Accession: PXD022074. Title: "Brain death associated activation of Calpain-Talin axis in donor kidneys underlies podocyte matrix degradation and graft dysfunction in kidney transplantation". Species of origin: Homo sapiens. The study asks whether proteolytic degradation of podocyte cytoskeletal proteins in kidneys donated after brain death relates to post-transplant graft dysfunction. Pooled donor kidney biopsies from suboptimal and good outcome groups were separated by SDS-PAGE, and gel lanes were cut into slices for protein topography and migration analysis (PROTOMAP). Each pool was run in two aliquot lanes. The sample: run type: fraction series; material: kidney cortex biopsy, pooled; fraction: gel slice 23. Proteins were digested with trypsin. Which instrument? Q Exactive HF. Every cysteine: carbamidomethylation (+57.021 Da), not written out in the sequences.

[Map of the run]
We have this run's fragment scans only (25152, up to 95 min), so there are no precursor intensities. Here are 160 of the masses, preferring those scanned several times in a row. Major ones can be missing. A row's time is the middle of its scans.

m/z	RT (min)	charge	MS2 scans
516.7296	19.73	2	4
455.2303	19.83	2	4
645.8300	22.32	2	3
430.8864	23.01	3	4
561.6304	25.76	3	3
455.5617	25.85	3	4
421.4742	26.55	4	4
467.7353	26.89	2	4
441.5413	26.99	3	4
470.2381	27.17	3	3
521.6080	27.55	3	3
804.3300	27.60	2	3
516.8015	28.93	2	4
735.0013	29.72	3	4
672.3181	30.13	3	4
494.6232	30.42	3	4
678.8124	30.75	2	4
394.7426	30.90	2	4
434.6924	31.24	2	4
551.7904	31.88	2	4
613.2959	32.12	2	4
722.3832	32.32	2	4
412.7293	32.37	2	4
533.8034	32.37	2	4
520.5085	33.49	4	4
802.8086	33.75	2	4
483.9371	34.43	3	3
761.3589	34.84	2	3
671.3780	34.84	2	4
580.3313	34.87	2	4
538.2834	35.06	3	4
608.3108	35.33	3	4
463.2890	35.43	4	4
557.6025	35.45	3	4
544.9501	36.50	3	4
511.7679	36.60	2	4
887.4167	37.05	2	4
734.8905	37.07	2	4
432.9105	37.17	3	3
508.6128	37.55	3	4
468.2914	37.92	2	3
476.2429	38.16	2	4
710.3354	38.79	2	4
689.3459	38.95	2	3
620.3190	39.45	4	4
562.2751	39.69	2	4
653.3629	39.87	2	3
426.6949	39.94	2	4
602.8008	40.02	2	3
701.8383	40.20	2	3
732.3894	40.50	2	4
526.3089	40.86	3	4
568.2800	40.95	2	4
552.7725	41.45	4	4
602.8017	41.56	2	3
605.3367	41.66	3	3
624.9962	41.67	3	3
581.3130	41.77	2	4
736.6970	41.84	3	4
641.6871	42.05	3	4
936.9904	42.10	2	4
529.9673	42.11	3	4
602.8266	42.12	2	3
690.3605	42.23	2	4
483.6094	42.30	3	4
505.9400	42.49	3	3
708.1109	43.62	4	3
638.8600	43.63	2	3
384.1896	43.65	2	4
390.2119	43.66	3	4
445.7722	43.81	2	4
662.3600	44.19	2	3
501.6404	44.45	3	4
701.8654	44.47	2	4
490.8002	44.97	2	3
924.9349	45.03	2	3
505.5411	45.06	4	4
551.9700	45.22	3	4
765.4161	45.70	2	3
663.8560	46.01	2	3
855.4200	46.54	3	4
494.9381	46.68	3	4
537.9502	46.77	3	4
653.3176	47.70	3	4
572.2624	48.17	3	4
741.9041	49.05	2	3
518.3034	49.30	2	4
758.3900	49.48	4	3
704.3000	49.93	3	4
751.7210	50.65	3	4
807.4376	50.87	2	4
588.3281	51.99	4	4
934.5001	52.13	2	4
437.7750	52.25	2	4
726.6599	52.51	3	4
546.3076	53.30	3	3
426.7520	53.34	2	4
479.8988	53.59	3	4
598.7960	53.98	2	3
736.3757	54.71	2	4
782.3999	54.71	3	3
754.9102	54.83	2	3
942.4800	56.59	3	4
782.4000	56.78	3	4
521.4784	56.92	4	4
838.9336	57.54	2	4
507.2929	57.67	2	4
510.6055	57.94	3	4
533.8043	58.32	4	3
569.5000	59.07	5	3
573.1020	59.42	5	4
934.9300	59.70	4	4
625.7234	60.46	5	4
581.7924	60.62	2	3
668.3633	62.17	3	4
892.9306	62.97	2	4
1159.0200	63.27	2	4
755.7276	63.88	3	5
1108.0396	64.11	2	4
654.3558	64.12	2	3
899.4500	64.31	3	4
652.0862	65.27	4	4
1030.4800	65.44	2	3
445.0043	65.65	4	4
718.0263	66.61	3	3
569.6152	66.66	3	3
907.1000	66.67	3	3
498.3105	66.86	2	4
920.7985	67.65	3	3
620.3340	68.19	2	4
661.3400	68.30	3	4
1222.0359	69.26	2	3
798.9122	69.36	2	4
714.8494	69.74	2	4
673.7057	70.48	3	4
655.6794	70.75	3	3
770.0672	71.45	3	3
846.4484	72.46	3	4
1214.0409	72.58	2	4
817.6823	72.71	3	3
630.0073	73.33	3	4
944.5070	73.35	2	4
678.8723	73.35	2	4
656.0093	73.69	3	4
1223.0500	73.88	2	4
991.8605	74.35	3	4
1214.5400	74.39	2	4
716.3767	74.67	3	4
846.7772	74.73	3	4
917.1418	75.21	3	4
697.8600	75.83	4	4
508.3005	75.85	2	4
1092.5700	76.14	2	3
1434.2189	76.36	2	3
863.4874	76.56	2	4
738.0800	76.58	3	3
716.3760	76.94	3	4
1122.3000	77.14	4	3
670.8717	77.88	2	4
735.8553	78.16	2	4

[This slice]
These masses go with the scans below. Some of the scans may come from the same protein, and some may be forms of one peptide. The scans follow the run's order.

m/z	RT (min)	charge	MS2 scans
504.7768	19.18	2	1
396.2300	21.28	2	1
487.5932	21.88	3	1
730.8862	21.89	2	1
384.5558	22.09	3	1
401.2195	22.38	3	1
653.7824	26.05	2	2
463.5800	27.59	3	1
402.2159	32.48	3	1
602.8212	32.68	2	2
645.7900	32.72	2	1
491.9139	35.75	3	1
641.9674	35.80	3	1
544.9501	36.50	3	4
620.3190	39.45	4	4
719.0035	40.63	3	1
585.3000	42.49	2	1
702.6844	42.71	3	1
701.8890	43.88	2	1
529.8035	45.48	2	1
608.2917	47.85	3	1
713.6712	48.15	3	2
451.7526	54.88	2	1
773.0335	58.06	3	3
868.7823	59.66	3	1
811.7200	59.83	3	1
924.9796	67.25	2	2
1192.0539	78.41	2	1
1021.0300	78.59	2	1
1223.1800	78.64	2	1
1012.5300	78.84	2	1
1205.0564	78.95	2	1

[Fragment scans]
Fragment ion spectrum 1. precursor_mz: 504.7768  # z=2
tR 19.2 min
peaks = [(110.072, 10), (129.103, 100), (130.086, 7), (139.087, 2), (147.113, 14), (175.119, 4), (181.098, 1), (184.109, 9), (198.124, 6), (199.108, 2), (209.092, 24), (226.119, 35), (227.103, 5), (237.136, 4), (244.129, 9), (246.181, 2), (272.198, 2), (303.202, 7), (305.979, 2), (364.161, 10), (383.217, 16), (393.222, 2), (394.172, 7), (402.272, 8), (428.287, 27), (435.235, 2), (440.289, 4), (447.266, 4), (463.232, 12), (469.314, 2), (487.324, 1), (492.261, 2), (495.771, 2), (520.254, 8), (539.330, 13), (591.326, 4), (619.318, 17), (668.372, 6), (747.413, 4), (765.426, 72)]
Top candidate: DKPEHVGVK
ID confidence: secure
Peak assignments: 110.072 immonium H, 129.103 y1-H2O, 130.086 y1-NH3, 147.113 y1, 226.119 b2-H2O, 227.103 b2-NH3, 237.136 internal HV, 244.129 b2, 246.181 y2, 303.202 y3, 364.161 internal PEH, 383.217 y7 2+, 393.222 internal HVGV, 402.272 y4, 447.266 y8 2+, 463.232 internal PEHV, 492.261 internal KPEH, 495.771 precursor-H2O 2+, 520.254 internal PEHVG, 539.330 y5, 619.318 internal PEHVGV, 668.372 y6, 747.413 y7-H2O, 765.426 y7

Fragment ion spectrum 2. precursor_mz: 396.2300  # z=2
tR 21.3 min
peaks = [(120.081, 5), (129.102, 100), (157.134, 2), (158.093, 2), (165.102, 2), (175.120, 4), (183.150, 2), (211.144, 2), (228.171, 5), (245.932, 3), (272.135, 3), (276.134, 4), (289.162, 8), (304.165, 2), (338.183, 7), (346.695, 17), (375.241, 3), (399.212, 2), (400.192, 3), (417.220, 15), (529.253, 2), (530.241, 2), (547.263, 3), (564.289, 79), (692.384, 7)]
Top candidate: VKFQGGR
ID confidence: secure
Peak assignments: 120.081 immonium F, 158.093 y1-NH3, 175.120 y1, 211.144 b2-NH3, 228.171 b2, 272.135 y3-NH3, 276.134 internal FQ, 289.162 y3, 338.183 y6-NH3 2+, 346.695 y6 2+, 375.241 b3, 399.212 y4-H2O, 400.192 y4-NH3, 417.220 y4, 547.263 y5-NH3, 564.289 y5, 692.384 y6

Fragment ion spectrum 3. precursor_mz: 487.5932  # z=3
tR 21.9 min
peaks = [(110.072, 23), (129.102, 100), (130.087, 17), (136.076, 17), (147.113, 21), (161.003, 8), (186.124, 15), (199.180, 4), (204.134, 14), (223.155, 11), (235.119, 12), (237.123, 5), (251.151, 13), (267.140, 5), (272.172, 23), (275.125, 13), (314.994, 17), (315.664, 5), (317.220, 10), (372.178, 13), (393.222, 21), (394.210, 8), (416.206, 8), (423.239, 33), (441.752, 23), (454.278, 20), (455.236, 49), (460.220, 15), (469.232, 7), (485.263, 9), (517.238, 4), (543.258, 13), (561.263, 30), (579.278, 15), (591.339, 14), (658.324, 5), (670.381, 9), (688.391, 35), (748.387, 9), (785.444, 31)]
Top candidate: EGKYTPPPHHIGK
ID confidence: secure
Peak assignments: 110.072 immonium H, 129.102 y1-H2O, 130.087 y1-NH3, 136.076 immonium Y, 147.113 y1, 186.124 y2-H2O, 204.134 y2, 223.155 internal HI-CO, 235.119 internal PH, 251.151 internal HI, 275.125 internal HH, 317.220 y3, 372.178 internal PHH, 393.222 y7 2+, 441.752 y8 2+, 454.278 y4, 460.220 b4-H2O, 469.232 internal PPHH, 485.263 internal PHHI, 561.263 b5-H2O, 579.278 b5, 591.339 y5, 658.324 b6-H2O, 688.391 y6, 785.444 y7

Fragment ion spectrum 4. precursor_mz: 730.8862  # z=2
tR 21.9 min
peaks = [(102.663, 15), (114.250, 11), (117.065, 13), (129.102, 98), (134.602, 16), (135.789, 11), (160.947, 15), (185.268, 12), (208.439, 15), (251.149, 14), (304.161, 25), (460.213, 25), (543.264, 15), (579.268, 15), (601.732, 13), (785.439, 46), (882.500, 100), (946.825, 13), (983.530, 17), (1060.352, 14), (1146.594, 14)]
Top candidate: EGKYTPPPHHIGK
ID confidence: probable
Peak assignments: 129.102 y1-H2O, 251.149 internal HI, 460.213 b4-H2O, 579.268 b5, 785.439 y7, 882.500 y8, 983.530 y9, 1146.594 y10

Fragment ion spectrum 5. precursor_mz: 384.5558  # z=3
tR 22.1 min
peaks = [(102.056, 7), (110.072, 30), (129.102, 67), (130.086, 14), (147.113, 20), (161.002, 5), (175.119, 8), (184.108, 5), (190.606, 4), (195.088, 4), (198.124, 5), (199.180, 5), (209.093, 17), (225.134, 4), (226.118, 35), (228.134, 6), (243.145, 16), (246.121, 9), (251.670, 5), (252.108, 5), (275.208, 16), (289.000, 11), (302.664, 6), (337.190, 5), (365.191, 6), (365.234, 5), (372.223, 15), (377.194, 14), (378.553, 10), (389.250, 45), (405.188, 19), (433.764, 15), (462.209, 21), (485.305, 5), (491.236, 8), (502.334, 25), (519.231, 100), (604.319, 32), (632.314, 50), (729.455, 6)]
Top candidate: EGVHGGLINKK
ID confidence: secure
Peak assignments: 102.056 a1, 110.072 immonium H, 129.102 y1-H2O, 130.086 y1-NH3, 147.113 y1, 195.088 internal HG, 228.134 internal IN, 243.145 internal NK, 251.670 y4 2+, 252.108 internal HGG, 275.208 y2, 365.191 internal HGGL, 365.234 y7 2+, 372.223 y3-NH3, 378.553 precursor-H2O 3+, 389.250 y3, 405.188 b4-H2O, 433.764 y8 2+, 462.209 b5-H2O, 485.305 y4-NH3, 502.334 y4, 519.231 b6-H2O, 632.314 b7-H2O, 729.455 y7

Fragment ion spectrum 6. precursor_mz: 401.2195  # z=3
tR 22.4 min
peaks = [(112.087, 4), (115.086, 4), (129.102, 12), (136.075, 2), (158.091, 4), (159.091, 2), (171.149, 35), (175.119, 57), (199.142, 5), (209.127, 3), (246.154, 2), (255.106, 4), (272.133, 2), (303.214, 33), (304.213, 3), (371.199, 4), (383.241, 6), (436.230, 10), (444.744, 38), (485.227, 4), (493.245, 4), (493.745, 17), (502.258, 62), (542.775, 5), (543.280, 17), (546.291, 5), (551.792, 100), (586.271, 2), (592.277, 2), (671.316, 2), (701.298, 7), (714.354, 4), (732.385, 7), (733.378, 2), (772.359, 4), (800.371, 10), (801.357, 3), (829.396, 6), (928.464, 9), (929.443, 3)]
Top candidate: VVDRWNEKR
ID confidence: secure
Peak assignments: 112.087 immonium R-NH3, 158.091 y1-NH3, 159.091 immonium W, 171.149 a2, 175.119 y1, 199.142 b2, 303.214 y2, 436.230 y6-NH3 2+, 444.744 y6 2+, 493.745 y7-NH3 2+, 502.258 y7 2+, 543.280 y8-NH3 2+, 551.792 y8 2+, 586.271 internal RWNE, 732.385 y5

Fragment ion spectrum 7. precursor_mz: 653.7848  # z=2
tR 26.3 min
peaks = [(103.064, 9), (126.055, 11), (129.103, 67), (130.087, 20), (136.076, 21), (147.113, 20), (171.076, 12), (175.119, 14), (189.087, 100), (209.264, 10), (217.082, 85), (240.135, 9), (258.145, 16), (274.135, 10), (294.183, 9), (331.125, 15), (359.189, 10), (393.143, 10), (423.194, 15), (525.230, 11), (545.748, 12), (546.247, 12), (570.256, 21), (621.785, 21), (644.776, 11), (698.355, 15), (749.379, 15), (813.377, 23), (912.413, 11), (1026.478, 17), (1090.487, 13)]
Top candidate: SENYDKFM(+15.99)EK
ID confidence: secure
Peak assignments: 129.103 y1-H2O, 130.087 y1-NH3, 136.076 immonium Y, 147.113 y1, 189.087 a2, 217.082 b2, 258.145 y2-H2O, 331.125 b3, 393.143 internal NYD, 423.194 y3, 545.748 y8 2+, 546.247 y8 2+ M+1, 570.256 y4, 621.785 precursor-CH4SO 2+, 644.776 precursor-H2O 2+, 698.355 y5, 749.379 y6-CH4SO, 813.377 y6, 1090.487 y8

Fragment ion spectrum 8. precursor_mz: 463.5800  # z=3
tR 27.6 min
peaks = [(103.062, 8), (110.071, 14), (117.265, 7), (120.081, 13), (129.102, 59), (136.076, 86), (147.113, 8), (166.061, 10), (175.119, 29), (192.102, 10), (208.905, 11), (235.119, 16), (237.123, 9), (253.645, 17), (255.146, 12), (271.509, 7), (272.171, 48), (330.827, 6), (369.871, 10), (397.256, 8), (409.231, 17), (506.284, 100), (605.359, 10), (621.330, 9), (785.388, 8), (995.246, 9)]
Top candidate: YTKEVYVPHPR
ID confidence: probable
Peak assignments: 110.071 immonium H, 136.076 immonium Y, 175.119 y1, 235.119 internal PH, 237.123 a2, 253.645 y4 2+, 255.146 y2-NH3, 272.171 y2, 409.231 y3, 506.284 y4, 605.359 y5, 621.330 b5

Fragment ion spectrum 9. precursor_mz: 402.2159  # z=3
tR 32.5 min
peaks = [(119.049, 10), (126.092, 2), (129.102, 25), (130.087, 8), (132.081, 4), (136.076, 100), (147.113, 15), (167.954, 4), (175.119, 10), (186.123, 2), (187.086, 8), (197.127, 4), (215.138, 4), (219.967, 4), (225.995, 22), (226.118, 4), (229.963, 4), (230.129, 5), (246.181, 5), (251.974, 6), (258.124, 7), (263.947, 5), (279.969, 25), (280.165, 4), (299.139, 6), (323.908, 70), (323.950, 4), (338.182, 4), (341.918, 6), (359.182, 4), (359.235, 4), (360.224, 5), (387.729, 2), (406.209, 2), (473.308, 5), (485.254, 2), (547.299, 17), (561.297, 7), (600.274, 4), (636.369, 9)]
Top candidate: YYNKYINVK
ID confidence: secure
Peak assignments: 129.102 y1-H2O, 130.087 y1-NH3, 136.076 immonium Y, 147.113 y1, 246.181 y2, 299.139 a2, 360.224 y3, 406.209 internal YNK, 473.308 y4, 636.369 y5

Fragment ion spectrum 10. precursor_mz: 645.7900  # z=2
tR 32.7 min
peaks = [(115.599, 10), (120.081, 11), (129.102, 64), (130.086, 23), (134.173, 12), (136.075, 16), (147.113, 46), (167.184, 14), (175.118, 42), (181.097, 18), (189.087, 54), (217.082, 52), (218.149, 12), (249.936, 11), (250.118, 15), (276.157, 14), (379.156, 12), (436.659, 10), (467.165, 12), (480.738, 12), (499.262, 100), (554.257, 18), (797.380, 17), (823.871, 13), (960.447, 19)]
Against scan 7, the neutral mass is about 15.99 Da lighter. Shared peaks include scan 7's b2 and y1. Shifted by that mass: that scan's y4 to 554.257, y6 to 797.380.
Top candidate: SENYDKFMEK
ID confidence: secure
Peak assignments: 120.081 immonium F, 129.102 y1-H2O, 130.086 y1-NH3, 136.075 immonium Y, 147.113 y1, 189.087 a2, 217.082 b2, 276.157 y2, 554.257 y4, 797.380 y6, 960.447 y7

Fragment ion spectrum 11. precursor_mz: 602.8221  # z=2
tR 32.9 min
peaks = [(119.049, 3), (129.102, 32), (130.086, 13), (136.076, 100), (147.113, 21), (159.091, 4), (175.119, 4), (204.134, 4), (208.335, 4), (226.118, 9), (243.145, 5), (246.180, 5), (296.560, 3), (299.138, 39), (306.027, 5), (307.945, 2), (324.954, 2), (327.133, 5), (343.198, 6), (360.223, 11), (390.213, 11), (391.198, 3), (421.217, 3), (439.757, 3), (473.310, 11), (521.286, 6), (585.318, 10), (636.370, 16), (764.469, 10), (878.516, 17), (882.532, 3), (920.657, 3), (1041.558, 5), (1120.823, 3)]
Same neutral mass as scan 9, at another charge and at about the same time. Recurring here: that scan's y1, y2, y3, y4 and y5.
Top candidate: YYNKYINVK
ID confidence: secure
Peak assignments: 129.102 y1-H2O, 130.086 y1-NH3, 136.076 immonium Y, 147.113 y1, 243.145 internal NK, 246.180 y2, 299.138 a2, 327.133 b2, 343.198 y3-NH3, 360.223 y3, 391.198 internal YIN, 439.757 y7 2+, 473.310 y4, 521.286 y8 2+, 636.370 y5, 764.469 y6, 878.516 y7, 1041.558 y8

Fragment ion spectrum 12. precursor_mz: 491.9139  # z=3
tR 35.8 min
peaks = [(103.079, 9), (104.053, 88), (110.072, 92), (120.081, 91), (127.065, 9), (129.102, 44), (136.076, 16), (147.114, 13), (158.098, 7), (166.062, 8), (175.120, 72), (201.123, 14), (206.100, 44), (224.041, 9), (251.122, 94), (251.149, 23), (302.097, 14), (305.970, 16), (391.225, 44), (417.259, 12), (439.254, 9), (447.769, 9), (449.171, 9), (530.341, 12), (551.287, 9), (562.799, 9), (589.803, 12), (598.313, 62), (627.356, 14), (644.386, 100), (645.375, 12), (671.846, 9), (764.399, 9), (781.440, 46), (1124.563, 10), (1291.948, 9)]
Top candidate: MFADDLHNLNKR
ID confidence: secure
Peak assignments: 104.053 immonium M, 110.072 immonium H, 120.081 immonium F, 175.120 y1, 251.122 a2, 251.149 internal LH, 302.097 internal ADD, 391.225 y6 2+, 417.259 y3, 439.254 y7-NH3 2+, 447.769 y7 2+, 530.341 y4, 562.799 y9 2+, 589.803 y10-NH3 2+, 598.313 y10 2+, 627.356 y5-NH3, 644.386 y5, 671.846 y11 2+, 781.440 y6, 1124.563 y9

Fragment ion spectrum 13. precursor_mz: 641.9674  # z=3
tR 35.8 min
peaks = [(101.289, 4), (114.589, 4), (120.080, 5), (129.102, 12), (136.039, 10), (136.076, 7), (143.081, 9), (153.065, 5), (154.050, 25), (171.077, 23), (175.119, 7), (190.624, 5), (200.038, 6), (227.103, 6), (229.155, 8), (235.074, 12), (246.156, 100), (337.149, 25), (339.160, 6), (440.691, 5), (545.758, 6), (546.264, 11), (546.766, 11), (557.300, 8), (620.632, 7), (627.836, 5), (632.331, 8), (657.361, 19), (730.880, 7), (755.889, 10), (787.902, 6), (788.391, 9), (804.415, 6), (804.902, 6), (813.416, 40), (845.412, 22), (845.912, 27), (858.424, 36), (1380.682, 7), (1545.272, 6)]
Top candidate: SM(+15.99)DNM(+15.99)TVRVPETVADAR
ID confidence: secure
Peak assignments: 171.077 b2-CH4SO, 175.119 y1, 227.103 internal PE, 235.074 b2, 246.156 y2, 557.300 y10 2+, 620.632 precursor-CH4SO 3+, 632.331 y6, 657.361 y12 2+, 730.880 y13 2+, 787.902 y14 2+, 813.416 y15-CH4SO 2+, 845.412 y15 2+, 845.912 y15 2+ M+1, 858.424 y8

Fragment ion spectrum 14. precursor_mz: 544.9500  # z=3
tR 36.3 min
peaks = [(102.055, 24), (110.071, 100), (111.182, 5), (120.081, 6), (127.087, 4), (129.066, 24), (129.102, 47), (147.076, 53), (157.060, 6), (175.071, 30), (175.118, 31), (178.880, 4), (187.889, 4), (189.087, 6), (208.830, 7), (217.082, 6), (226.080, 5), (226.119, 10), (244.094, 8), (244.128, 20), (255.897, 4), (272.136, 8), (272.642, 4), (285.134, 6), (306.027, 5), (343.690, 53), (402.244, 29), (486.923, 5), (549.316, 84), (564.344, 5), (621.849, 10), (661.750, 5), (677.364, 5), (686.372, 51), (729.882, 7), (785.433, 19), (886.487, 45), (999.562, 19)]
Top candidate: SSSEDKITVHFINR
ID confidence: secure
Peak assignments: 102.055 immonium E, 110.071 immonium H, 120.081 immonium F, 147.076 a2, 157.060 b2-H2O, 175.071 b2, 175.118 y1, 189.087 internal SE-CO, 217.082 internal SE, 244.094 b3-H2O, 244.128 internal DK, 272.136 y2-NH3, 285.134 internal HF, 343.690 y5 2+, 402.244 y3, 549.316 y4, 564.344 y9 2+, 621.849 y10 2+, 677.364 y11-H2O 2+, 686.372 y5, 729.882 y12 2+, 785.433 y6, 886.487 y7, 999.562 y8

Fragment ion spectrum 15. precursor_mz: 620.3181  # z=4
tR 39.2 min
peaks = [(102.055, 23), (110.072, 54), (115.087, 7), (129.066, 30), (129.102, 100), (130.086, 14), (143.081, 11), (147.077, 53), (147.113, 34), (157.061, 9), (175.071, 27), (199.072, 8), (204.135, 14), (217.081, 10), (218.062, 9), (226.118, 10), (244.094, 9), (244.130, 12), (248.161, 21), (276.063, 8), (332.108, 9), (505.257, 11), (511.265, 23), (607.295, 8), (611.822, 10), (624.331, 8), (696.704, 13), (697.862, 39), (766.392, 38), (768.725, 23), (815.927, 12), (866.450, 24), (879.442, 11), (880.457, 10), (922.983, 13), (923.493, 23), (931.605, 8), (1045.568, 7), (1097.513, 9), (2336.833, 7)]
Top candidate: SSSEDKITVHFINRDGETLTTK
ID confidence: probable
Peak assignments: 102.055 immonium E, 110.072 immonium H, 129.102 y1-H2O, 130.086 y1-NH3, 147.077 a2, 147.113 y1, 157.061 b2-H2O, 175.071 b2, 199.072 internal SE-H2O, 217.081 internal SE, 244.094 b3-H2O, 244.130 internal DK, 248.161 y2, 332.108 internal SED, 511.265 y13 3+, 607.295 b11-H2O 2+, 624.331 y11 2+, 696.704 y18 3+, 697.862 y12 2+, 766.392 y13 2+, 768.725 y20 3+, 815.927 y14 2+, 866.450 y15 2+, 922.983 y16 2+, 923.493 y16 2+ M+1

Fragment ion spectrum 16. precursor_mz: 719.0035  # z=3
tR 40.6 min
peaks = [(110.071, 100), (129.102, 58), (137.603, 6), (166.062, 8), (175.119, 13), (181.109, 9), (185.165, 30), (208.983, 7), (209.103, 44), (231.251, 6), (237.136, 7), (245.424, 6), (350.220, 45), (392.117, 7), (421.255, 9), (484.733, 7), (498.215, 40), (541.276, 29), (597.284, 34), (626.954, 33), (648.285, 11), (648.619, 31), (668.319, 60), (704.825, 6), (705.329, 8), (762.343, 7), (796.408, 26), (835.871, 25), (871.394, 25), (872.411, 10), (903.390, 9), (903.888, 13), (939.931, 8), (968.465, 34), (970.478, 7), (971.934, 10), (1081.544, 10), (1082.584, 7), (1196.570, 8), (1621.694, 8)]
Top candidate: IVHAFDM(+15.99)EDLGDKAVYCR
ID confidence: secure
Peak assignments: 110.071 immonium H, 175.119 y1, 181.109 internal HA-CO, 185.165 a2, 209.103 internal HA, 237.136 internal VH, 350.220 b3, 421.255 b4, 484.733 y8 2+, 498.215 y3, 541.276 y9 2+, 597.284 y4, 648.285 y16 3+, 668.319 y5, 796.408 y6, 871.394 y15-CH4SO 2+, 903.390 y15 2+, 903.888 y15 2+ M+1, 939.931 y16-CH4SO 2+, 968.465 y8, 971.934 y16 2+, 1081.544 y9, 1196.570 y10

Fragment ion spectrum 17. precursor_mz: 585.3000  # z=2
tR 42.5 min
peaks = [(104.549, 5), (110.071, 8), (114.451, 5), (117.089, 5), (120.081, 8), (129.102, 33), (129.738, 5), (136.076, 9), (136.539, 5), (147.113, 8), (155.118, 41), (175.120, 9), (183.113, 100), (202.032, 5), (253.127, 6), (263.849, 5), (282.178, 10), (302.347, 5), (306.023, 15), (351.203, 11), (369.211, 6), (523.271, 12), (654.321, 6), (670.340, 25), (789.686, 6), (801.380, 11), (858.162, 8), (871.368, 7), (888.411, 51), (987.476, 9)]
Top candidate: (+26.02)-VGVSMFNRPH
ID confidence: favoured
Peak assignments: 110.071 immonium H, 120.081 immonium F, 155.118 a2, 183.113 b2, 253.127 y2, 282.178 b3, 351.203 b4-H2O, 369.211 b4, 523.271 y4, 670.340 y5, 801.380 y6, 888.411 y7, 987.476 y8

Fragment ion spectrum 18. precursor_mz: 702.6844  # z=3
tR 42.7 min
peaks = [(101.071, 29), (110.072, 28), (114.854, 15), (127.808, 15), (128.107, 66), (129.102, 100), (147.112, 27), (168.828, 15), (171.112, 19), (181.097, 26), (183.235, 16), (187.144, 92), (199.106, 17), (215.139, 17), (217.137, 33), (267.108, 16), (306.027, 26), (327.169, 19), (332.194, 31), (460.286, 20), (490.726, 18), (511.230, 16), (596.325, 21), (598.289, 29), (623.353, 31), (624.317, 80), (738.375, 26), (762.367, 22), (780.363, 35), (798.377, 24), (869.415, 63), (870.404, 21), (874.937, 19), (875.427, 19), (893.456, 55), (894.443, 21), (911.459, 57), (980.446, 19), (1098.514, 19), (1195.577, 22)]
Top candidate: MLEHLSSLPTQMDYKGQK
ID confidence: secure
Peak assignments: 101.071 immonium Q, 110.072 immonium H, 129.102 y1-H2O, 147.112 y1, 171.112 internal PT-CO, 181.097 internal PT-H2O, 199.106 internal PT, 217.137 a2, 267.108 internal EH, 332.194 y3, 460.286 y4, 490.726 y8-NH3 2+, 511.230 b4, 598.289 y10 2+, 623.353 y5, 624.317 b5, 738.375 y6, 780.363 b7-H2O, 798.377 b7, 869.415 y7, 893.456 b8-H2O, 911.459 b8, 980.446 y8-NH3, 1098.514 y9, 1195.577 y10

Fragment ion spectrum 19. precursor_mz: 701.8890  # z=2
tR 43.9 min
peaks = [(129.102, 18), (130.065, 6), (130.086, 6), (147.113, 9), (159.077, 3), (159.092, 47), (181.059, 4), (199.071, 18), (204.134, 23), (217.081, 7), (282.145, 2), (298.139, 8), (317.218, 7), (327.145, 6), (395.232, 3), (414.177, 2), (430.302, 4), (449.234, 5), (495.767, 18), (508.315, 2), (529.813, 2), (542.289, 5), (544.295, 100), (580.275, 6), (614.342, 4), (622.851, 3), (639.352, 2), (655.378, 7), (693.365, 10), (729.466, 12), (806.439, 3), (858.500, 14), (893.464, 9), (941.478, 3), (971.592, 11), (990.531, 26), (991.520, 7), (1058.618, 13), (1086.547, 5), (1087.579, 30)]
Top candidate: GTWSLEGNKLIGK
ID confidence: secure
Peak assignments: 129.102 y1-H2O, 130.086 y1-NH3, 147.113 y1, 159.077 b2, 159.092 immonium W, 204.134 y2, 317.218 y3, 327.145 b3-H2O, 414.177 b4-H2O, 430.302 y4, 529.813 y10 2+, 614.342 y11-NH3 2+, 622.851 y11 2+, 693.365 precursor-NH3 2+, 729.466 y7, 858.500 y8, 971.592 y9, 1058.618 y10, 1086.547 b10
Looks chimeric with: ESVPPSIIMSSQK [z=2] - 217.081 b2, 449.234 y4, 580.275 y5, 806.439 y7, 990.531 y9, 1087.579 y10

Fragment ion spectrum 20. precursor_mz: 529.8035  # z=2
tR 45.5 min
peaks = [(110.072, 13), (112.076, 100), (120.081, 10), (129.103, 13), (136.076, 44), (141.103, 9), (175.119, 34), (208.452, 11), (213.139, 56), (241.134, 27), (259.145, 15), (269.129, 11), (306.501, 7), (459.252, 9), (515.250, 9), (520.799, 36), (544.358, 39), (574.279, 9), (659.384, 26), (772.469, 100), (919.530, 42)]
Top candidate: (+42.01)-PFLDIQKR
ID confidence: secure
Peak assignments: 112.076 a1, 120.081 immonium F, 175.119 y1, 259.145 a2, 269.129 b2-H2O, 515.250 b4, 520.799 precursor-H2O 2+, 544.358 y4, 659.384 y5, 772.469 y6, 919.530 y7

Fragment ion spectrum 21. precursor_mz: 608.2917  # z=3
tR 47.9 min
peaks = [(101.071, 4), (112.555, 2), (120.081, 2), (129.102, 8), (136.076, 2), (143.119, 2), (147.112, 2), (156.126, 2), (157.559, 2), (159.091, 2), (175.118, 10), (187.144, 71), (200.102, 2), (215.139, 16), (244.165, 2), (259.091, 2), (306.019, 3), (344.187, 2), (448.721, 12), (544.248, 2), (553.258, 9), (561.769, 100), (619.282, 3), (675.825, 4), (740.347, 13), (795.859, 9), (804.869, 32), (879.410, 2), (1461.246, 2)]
Top candidate: TLEELDPESREYWR
ID confidence: secure
Peak assignments: 136.076 immonium Y, 159.091 immonium W, 175.118 y1, 187.144 a2, 215.139 b2, 259.091 internal EE, 448.721 y6 2+, 553.258 y8-NH3 2+, 561.769 y8 2+, 619.282 y9 2+, 675.825 y10 2+, 740.347 y11 2+, 795.859 y12-H2O 2+, 804.869 y12 2+, 879.410 y6-NH3

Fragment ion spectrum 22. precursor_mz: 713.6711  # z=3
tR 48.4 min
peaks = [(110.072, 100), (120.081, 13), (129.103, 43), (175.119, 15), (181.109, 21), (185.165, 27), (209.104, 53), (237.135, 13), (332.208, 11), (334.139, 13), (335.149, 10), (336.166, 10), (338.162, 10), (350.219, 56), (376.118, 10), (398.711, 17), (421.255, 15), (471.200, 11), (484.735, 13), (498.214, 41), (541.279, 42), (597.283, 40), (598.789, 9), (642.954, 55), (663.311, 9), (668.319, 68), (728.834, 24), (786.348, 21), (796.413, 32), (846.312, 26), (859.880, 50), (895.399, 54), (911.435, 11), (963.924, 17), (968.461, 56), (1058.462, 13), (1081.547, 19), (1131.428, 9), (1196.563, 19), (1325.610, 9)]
Against scan 16, the neutral mass is about 16.00 Da lighter. The peaks in common include scan 16's y4, y5, y6, y8, y8 2+, y9, y9 2+ and y10. Moved by the same mass, divided by the ion's charge: that scan's y15 2+ to 895.399, y16 2+ to 963.924, y16 3+ to 642.954.
Top candidate: IVHAFDMEDLGDKAVYCR
ID confidence: secure
Peak assignments: 110.072 immonium H, 120.081 immonium F, 175.119 y1, 181.109 internal HA-CO, 185.165 a2, 209.104 internal HA, 237.135 internal VH, 332.208 b3-H2O, 334.139 internal AFD, 335.149 y2, 350.219 b3, 376.118 internal DME, 398.711 y6 2+, 421.255 b4, 471.200 internal HAFD, 484.735 y8 2+, 498.214 y3, 541.279 y9 2+, 597.283 y4, 598.789 y10 2+, 642.954 y16 3+, 663.311 y11 2+, 668.319 y5, 728.834 y12 2+, 786.348 y13 2+, 796.413 y6, 859.880 y14 2+, 895.399 y15 2+, 911.435 y7, 963.924 y16 2+, 968.461 y8, 1058.462 b9, 1081.547 y9, 1196.563 y10, 1325.610 y11

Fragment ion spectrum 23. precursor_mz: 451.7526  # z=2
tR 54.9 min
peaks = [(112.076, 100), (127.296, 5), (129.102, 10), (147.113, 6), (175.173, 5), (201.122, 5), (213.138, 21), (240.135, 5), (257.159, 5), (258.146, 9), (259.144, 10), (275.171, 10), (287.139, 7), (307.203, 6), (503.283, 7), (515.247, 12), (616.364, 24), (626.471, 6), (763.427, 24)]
Relative to scan 20, the neutral mass is about 156.10 Da lighter. The peaks in common include that scan's b4. Moved by the same mass: that scan's y5 to 503.283 (y4 here), y6 to 616.364 (y5 here), y7 to 763.427 (y6 here).
Top candidate: (+42.01)-PFLDIQK
ID confidence: secure
Peak assignments: 112.076 a1, 129.102 y1-H2O, 147.113 y1, 257.159 y2-H2O, 258.146 y2-NH3, 259.144 a2, 275.171 y2, 287.139 b2, 503.283 y4, 515.247 b4, 616.364 y5, 763.427 y6

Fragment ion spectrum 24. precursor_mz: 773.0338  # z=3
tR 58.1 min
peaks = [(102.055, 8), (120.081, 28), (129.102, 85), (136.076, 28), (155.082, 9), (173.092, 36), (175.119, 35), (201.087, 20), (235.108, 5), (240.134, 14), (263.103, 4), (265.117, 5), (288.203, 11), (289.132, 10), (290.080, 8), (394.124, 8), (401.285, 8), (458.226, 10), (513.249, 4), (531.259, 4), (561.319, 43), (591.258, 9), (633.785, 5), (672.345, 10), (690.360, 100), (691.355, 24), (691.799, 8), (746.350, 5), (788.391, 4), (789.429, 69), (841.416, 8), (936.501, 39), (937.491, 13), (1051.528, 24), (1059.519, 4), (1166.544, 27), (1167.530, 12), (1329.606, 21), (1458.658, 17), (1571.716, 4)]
Top candidate: AEKECKIEYDDFVECLLR
ID confidence: secure
Peak assignments: 102.055 immonium E, 120.081 immonium F, 136.076 immonium Y, 173.092 a2, 175.119 y1, 201.087 b2, 235.108 internal DF-CO, 263.103 internal DF, 288.203 y2, 289.132 internal CK, 290.080 internal EC, 394.124 internal YDD, 401.285 y3, 458.226 b4, 531.259 internal ECKI, 561.319 y4, 633.785 b10 2+, 672.345 y5-H2O, 690.360 y5, 746.350 b6, 789.429 y6, 841.416 b7-H2O, 936.501 y7, 1051.528 y8, 1166.544 y9, 1329.606 y10, 1458.658 y11, 1571.716 y12

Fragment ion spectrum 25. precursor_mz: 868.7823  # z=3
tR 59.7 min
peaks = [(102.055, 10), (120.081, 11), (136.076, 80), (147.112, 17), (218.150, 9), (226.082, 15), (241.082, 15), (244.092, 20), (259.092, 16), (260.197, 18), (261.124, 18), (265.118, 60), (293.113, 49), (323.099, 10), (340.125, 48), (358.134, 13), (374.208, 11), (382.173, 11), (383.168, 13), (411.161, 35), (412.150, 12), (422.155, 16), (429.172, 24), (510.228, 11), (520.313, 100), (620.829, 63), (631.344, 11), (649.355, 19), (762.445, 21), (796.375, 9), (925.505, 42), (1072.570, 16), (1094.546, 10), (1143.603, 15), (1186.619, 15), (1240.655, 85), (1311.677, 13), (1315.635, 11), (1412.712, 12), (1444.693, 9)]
Top candidate: ENNAVYAFLGLTAPPGSKEAEVQAK
ID confidence: probable
Peak assignments: 102.055 a1, 120.081 immonium F, 136.076 immonium Y, 147.112 y1, 218.150 y2, 226.082 b2-H2O, 244.092 b2, 340.125 b3-H2O, 358.134 b3, 382.173 internal YAF, 411.161 b4-H2O, 412.150 b4-NH3, 429.172 b4, 510.228 b5-H2O, 620.829 y12 2+, 1143.603 y11, 1240.655 y12, 1311.677 y13, 1444.693 b14-NH3

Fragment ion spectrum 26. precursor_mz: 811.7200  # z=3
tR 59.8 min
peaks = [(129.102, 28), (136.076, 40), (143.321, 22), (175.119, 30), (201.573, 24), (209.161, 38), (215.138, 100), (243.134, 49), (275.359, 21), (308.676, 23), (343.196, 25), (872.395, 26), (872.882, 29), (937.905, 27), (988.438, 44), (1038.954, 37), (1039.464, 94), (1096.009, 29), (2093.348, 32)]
Top candidate: no reliable match

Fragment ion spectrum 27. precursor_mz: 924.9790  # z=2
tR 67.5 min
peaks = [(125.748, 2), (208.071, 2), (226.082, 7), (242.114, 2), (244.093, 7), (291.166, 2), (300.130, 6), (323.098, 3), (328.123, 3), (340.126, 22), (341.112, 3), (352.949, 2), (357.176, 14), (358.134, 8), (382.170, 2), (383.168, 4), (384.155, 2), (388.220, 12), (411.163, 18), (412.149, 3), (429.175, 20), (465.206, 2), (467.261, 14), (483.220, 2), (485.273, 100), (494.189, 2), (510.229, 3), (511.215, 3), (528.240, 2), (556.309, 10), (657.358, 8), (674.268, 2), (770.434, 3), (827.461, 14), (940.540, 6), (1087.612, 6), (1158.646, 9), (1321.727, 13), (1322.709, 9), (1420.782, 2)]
Relative to scan 25, the neutral mass is about 755.38 Da lighter. The peaks in common include that scan's b2, b3 and b4. Moved by the same mass: scan 25's y11 to 388.220 (y4 here), y12 to 485.273 (y5 here), y13 to 556.309 (y6 here).
Top candidate: ENNAVYAFLGLTAPPGSK
ID confidence: secure
Peak assignments: 226.082 b2-H2O, 242.114 internal PGS, 244.093 b2, 291.166 y3, 300.130 internal NNA, 340.126 b3-H2O, 341.112 b3-NH3, 358.134 b3, 388.220 y4, 411.163 b4-H2O, 412.149 b4-NH3, 429.175 b4, 467.261 y5-H2O, 485.273 y5, 510.229 b5-H2O, 511.215 b5-NH3, 528.240 b5, 556.309 y6, 657.358 y7, 674.268 b6-NH3, 770.434 y8, 827.461 y9, 940.540 y10, 1087.612 y11, 1158.646 y12, 1321.727 y13, 1420.782 y14

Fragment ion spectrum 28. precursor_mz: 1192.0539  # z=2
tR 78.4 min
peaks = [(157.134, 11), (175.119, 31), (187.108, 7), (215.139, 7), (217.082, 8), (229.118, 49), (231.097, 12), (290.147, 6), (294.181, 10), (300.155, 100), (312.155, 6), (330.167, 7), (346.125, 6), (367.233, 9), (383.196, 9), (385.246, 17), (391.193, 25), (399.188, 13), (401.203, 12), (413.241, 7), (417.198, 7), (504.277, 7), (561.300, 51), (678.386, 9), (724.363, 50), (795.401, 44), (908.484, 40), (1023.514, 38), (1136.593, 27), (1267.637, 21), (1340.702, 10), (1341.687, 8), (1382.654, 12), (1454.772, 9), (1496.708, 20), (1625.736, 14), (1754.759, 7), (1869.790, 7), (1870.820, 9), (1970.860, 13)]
Top candidate: LDAITDEENDMLDLAYGLTDR
ID confidence: secure
Peak assignments: 175.119 y1, 215.139 internal IT, 217.082 internal TD, 229.118 b2, 290.147 y2, 300.155 b3, 312.155 internal ITD-H2O, 330.167 internal ITD, 346.125 internal TDE, 385.246 a4, 391.193 y3, 401.203 internal DAIT, 413.241 b4, 504.277 y4, 561.300 y5, 724.363 y6, 795.401 y7, 908.484 y8, 1023.514 y9, 1136.593 y10, 1267.637 y11, 1382.654 y12, 1496.708 y13, 1625.736 y14, 1970.860 y17

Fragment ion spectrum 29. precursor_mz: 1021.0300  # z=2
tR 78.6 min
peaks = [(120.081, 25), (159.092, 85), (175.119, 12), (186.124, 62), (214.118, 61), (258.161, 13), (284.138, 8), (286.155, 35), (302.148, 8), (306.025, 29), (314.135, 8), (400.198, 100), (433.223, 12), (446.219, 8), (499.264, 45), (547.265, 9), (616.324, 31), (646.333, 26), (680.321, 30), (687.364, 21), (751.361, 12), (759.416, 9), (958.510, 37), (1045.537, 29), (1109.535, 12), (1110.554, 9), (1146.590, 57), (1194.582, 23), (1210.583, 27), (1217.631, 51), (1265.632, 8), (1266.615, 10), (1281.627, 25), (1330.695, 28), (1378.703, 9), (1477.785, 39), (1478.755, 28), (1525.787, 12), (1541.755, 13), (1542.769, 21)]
Top candidate: NVWVFLATSGTLAGIM(+15.99)GMR at M+1
ID confidence: uncertain
Also possible: NVWVFLATSGTLAGIMGM(+15.99)R at M+1, uncertain
Same sequence; the site is what is uncertain.
Peak assignments for the leading candidate: 120.081 immonium F, 159.092 immonium W, 175.119 y1, 186.124 a2, 214.118 b2, 258.161 internal VW-CO, 286.155 internal VW, 400.198 b3, 433.223 internal WVF, 446.219 y4-CH4SO, 499.264 b4, 616.324 y6-CH4SO, 646.333 b5, 680.321 y6, 687.364 y7-CH4SO, 751.361 y7, 759.416 b6, 958.510 y10-CH4SO, 1045.537 y11-CH4SO, 1109.535 y11, 1146.590 y12-CH4SO, 1210.583 y12, 1217.631 y13-CH4SO, 1281.627 y13, 1477.785 y15-CH4SO, 1541.755 y15, 1542.769 y15 M+1

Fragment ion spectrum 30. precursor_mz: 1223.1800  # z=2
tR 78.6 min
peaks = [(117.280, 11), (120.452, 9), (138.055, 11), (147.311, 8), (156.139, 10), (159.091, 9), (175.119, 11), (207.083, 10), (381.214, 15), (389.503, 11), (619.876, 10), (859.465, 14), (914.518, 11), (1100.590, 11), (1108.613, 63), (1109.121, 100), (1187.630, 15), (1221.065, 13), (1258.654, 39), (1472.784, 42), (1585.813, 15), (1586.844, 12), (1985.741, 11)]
Top candidate: DLPPSVHLLTLASWGPEMVLLR at M+1
ID confidence: probable
Peak assignments: 159.091 immonium W, 175.119 y1, 381.214 internal PPSV, 859.465 b8, 914.518 y8, 1100.590 y9, 1108.613 y20 2+, 1109.121 y20 2+ M+1, 1187.630 y10, 1258.654 y11, 1472.784 y13

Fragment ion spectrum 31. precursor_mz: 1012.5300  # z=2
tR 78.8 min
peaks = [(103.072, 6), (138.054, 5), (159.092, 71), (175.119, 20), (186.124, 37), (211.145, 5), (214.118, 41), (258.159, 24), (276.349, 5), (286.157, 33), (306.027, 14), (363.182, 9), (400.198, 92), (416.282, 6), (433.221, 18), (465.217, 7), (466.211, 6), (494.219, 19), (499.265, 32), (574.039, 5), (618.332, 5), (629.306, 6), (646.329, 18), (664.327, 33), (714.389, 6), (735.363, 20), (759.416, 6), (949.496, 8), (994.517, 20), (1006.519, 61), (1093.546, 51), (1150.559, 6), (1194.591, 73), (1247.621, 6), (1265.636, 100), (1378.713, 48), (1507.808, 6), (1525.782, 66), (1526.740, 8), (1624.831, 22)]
Top candidate: NVWVFLATSGTLAGIMGMR
ID confidence: secure
Peak assignments: 159.092 immonium W, 175.119 y1, 186.124 a2, 214.118 b2, 258.159 internal VW-CO, 286.157 internal VW, 363.182 y3, 400.198 b3, 433.221 internal WVF, 494.219 y4, 499.265 b4, 629.306 b5-NH3, 646.329 b5, 664.327 y6, 735.363 y7, 759.416 b6, 949.496 y9, 1006.519 y10, 1093.546 y11, 1194.591 y12, 1247.621 y13-H2O, 1265.636 y13, 1378.713 y14, 1525.782 y15, 1624.831 y16

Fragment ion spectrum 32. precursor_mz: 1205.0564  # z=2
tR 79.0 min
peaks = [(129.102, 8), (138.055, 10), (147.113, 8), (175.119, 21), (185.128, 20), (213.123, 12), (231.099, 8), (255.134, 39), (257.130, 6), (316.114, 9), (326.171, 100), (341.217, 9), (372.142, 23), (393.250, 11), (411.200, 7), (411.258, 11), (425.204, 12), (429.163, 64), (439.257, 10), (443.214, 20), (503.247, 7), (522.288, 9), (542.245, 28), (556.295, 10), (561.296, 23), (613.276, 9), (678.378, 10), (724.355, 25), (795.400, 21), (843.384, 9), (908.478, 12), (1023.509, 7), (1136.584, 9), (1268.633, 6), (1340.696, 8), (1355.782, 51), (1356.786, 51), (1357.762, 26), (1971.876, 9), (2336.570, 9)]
Against scan 28, this peptide measures about 26.00 Da heavier. Recurring here: that scan's y1, y5, y6, y7, y8, y9 and y10. Moved by the same mass: that scan's b4 to 439.257.
Top candidate: (+26.02)-LDAITDEENDMLDLAYGLTDR
ID confidence: probable
Peak assignments: 175.119 y1, 255.134 b2, 326.171 b3, 411.258 a4, 439.257 b4, 522.288 b5-H2O, 561.296 y5, 724.355 y6, 795.400 y7, 908.478 y8, 1023.509 y9, 1136.584 y10

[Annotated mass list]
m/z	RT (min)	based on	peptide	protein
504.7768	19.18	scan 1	DKPEHVGVK	ISCA1
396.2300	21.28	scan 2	VKFQGGR	LSM7
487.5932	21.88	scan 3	EGKYTPPPHHIGK	NDUFS5
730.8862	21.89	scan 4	EGKYTPPPHHIGK	NDUFS5
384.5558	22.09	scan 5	EGVHGGLINKK	PFN1
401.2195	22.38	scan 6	VVDRWNEKR	MRPL51
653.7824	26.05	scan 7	SENYDKFM(+15.99)EK	FABP2
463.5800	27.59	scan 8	YTKEVYVPHPR	MRPL27
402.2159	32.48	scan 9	YYNKYINVK	ATP5MF
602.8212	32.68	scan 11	YYNKYINVK	ATP5MF
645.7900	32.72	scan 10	SENYDKFMEK	FABP2
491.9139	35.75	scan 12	MFADDLHNLNKR	MRPL51
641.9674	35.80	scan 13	SM(+15.99)DNM(+15.99)TVRVPETVADAR	FDX1
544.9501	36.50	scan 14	SSSEDKITVHFINR	FDX1
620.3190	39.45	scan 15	SSSEDKITVHFINRDGETLTTK	FDX1
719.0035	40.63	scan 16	IVHAFDM(+15.99)EDLGDKAVYCR	CISD1
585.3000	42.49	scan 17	(+26.02)-VGVSMFNRPH (uncertain)	TMEM14C, if the peptide is right
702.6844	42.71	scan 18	MLEHLSSLPTQMDYKGQK	SPCS1
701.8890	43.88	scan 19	GTWSLEGNKLIGK	FABP2
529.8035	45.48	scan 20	(+42.01)-PFLDIQKR	NDUFS5
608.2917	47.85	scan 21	TLEELDPESREYWR	MRPL54
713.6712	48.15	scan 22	IVHAFDMEDLGDKAVYCR	CISD1
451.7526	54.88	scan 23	(+42.01)-PFLDIQK	NDUFS5
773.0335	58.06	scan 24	AEKECKIEYDDFVECLLR	NDUFS5
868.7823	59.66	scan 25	ENNAVYAFLGLTAPPGSKEAEVQAK	SH3BGRL
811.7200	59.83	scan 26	unknown	-
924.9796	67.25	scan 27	ENNAVYAFLGLTAPPGSK	SH3BGRL
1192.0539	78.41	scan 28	LDAITDEENDMLDLAYGLTDR	FDX1
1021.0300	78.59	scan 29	NVWVFLATSGTLAGIM(+15.99)GMR at M+1 (site uncertain)	TMEM14C
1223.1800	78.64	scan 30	DLPPSVHLLTLASWGPEMVLLR at M+1	MAN2B1
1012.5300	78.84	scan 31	NVWVFLATSGTLAGIMGMR	TMEM14C
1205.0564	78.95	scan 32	(+26.02)-LDAITDEENDMLDLAYGLTDR	FDX1

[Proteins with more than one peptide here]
- Scans 3, 4, 20, 23 and 24: 4 peptides of NADH dehydrogenase [ubiquinone] iron-sulfur protein 5 (NDUFS5, O43920). These scans cover residues 2-9, 52-69 and 89-101 of its 106 residues.
- Scans 6 and 12: 2 peptides of Large ribosomal subunit protein mL51 (MRPL51, Q4U2R6). These scans cover residues 43-51 and 102-113 of its 128 residues.
- Scans 7, 10 and 19: 2 peptides of Fatty acid-binding protein, intestinal (FABP2, P12104). These scans cover residues 12-21 and 81-93 of its 132 residues.
- Scans 13, 14, 15, 28 and 32: 4 peptides of Adrenodoxin, mitochondrial (FDX1, P10109). These scans cover residues 61-82, 127-147 and 159-175 of its 184 residues.
- Scans 25 and 27: 2 peptides of Adapter SH3BGRL (SH3BGRL, O75368). These scans cover residues 87-111 of its 114 residues.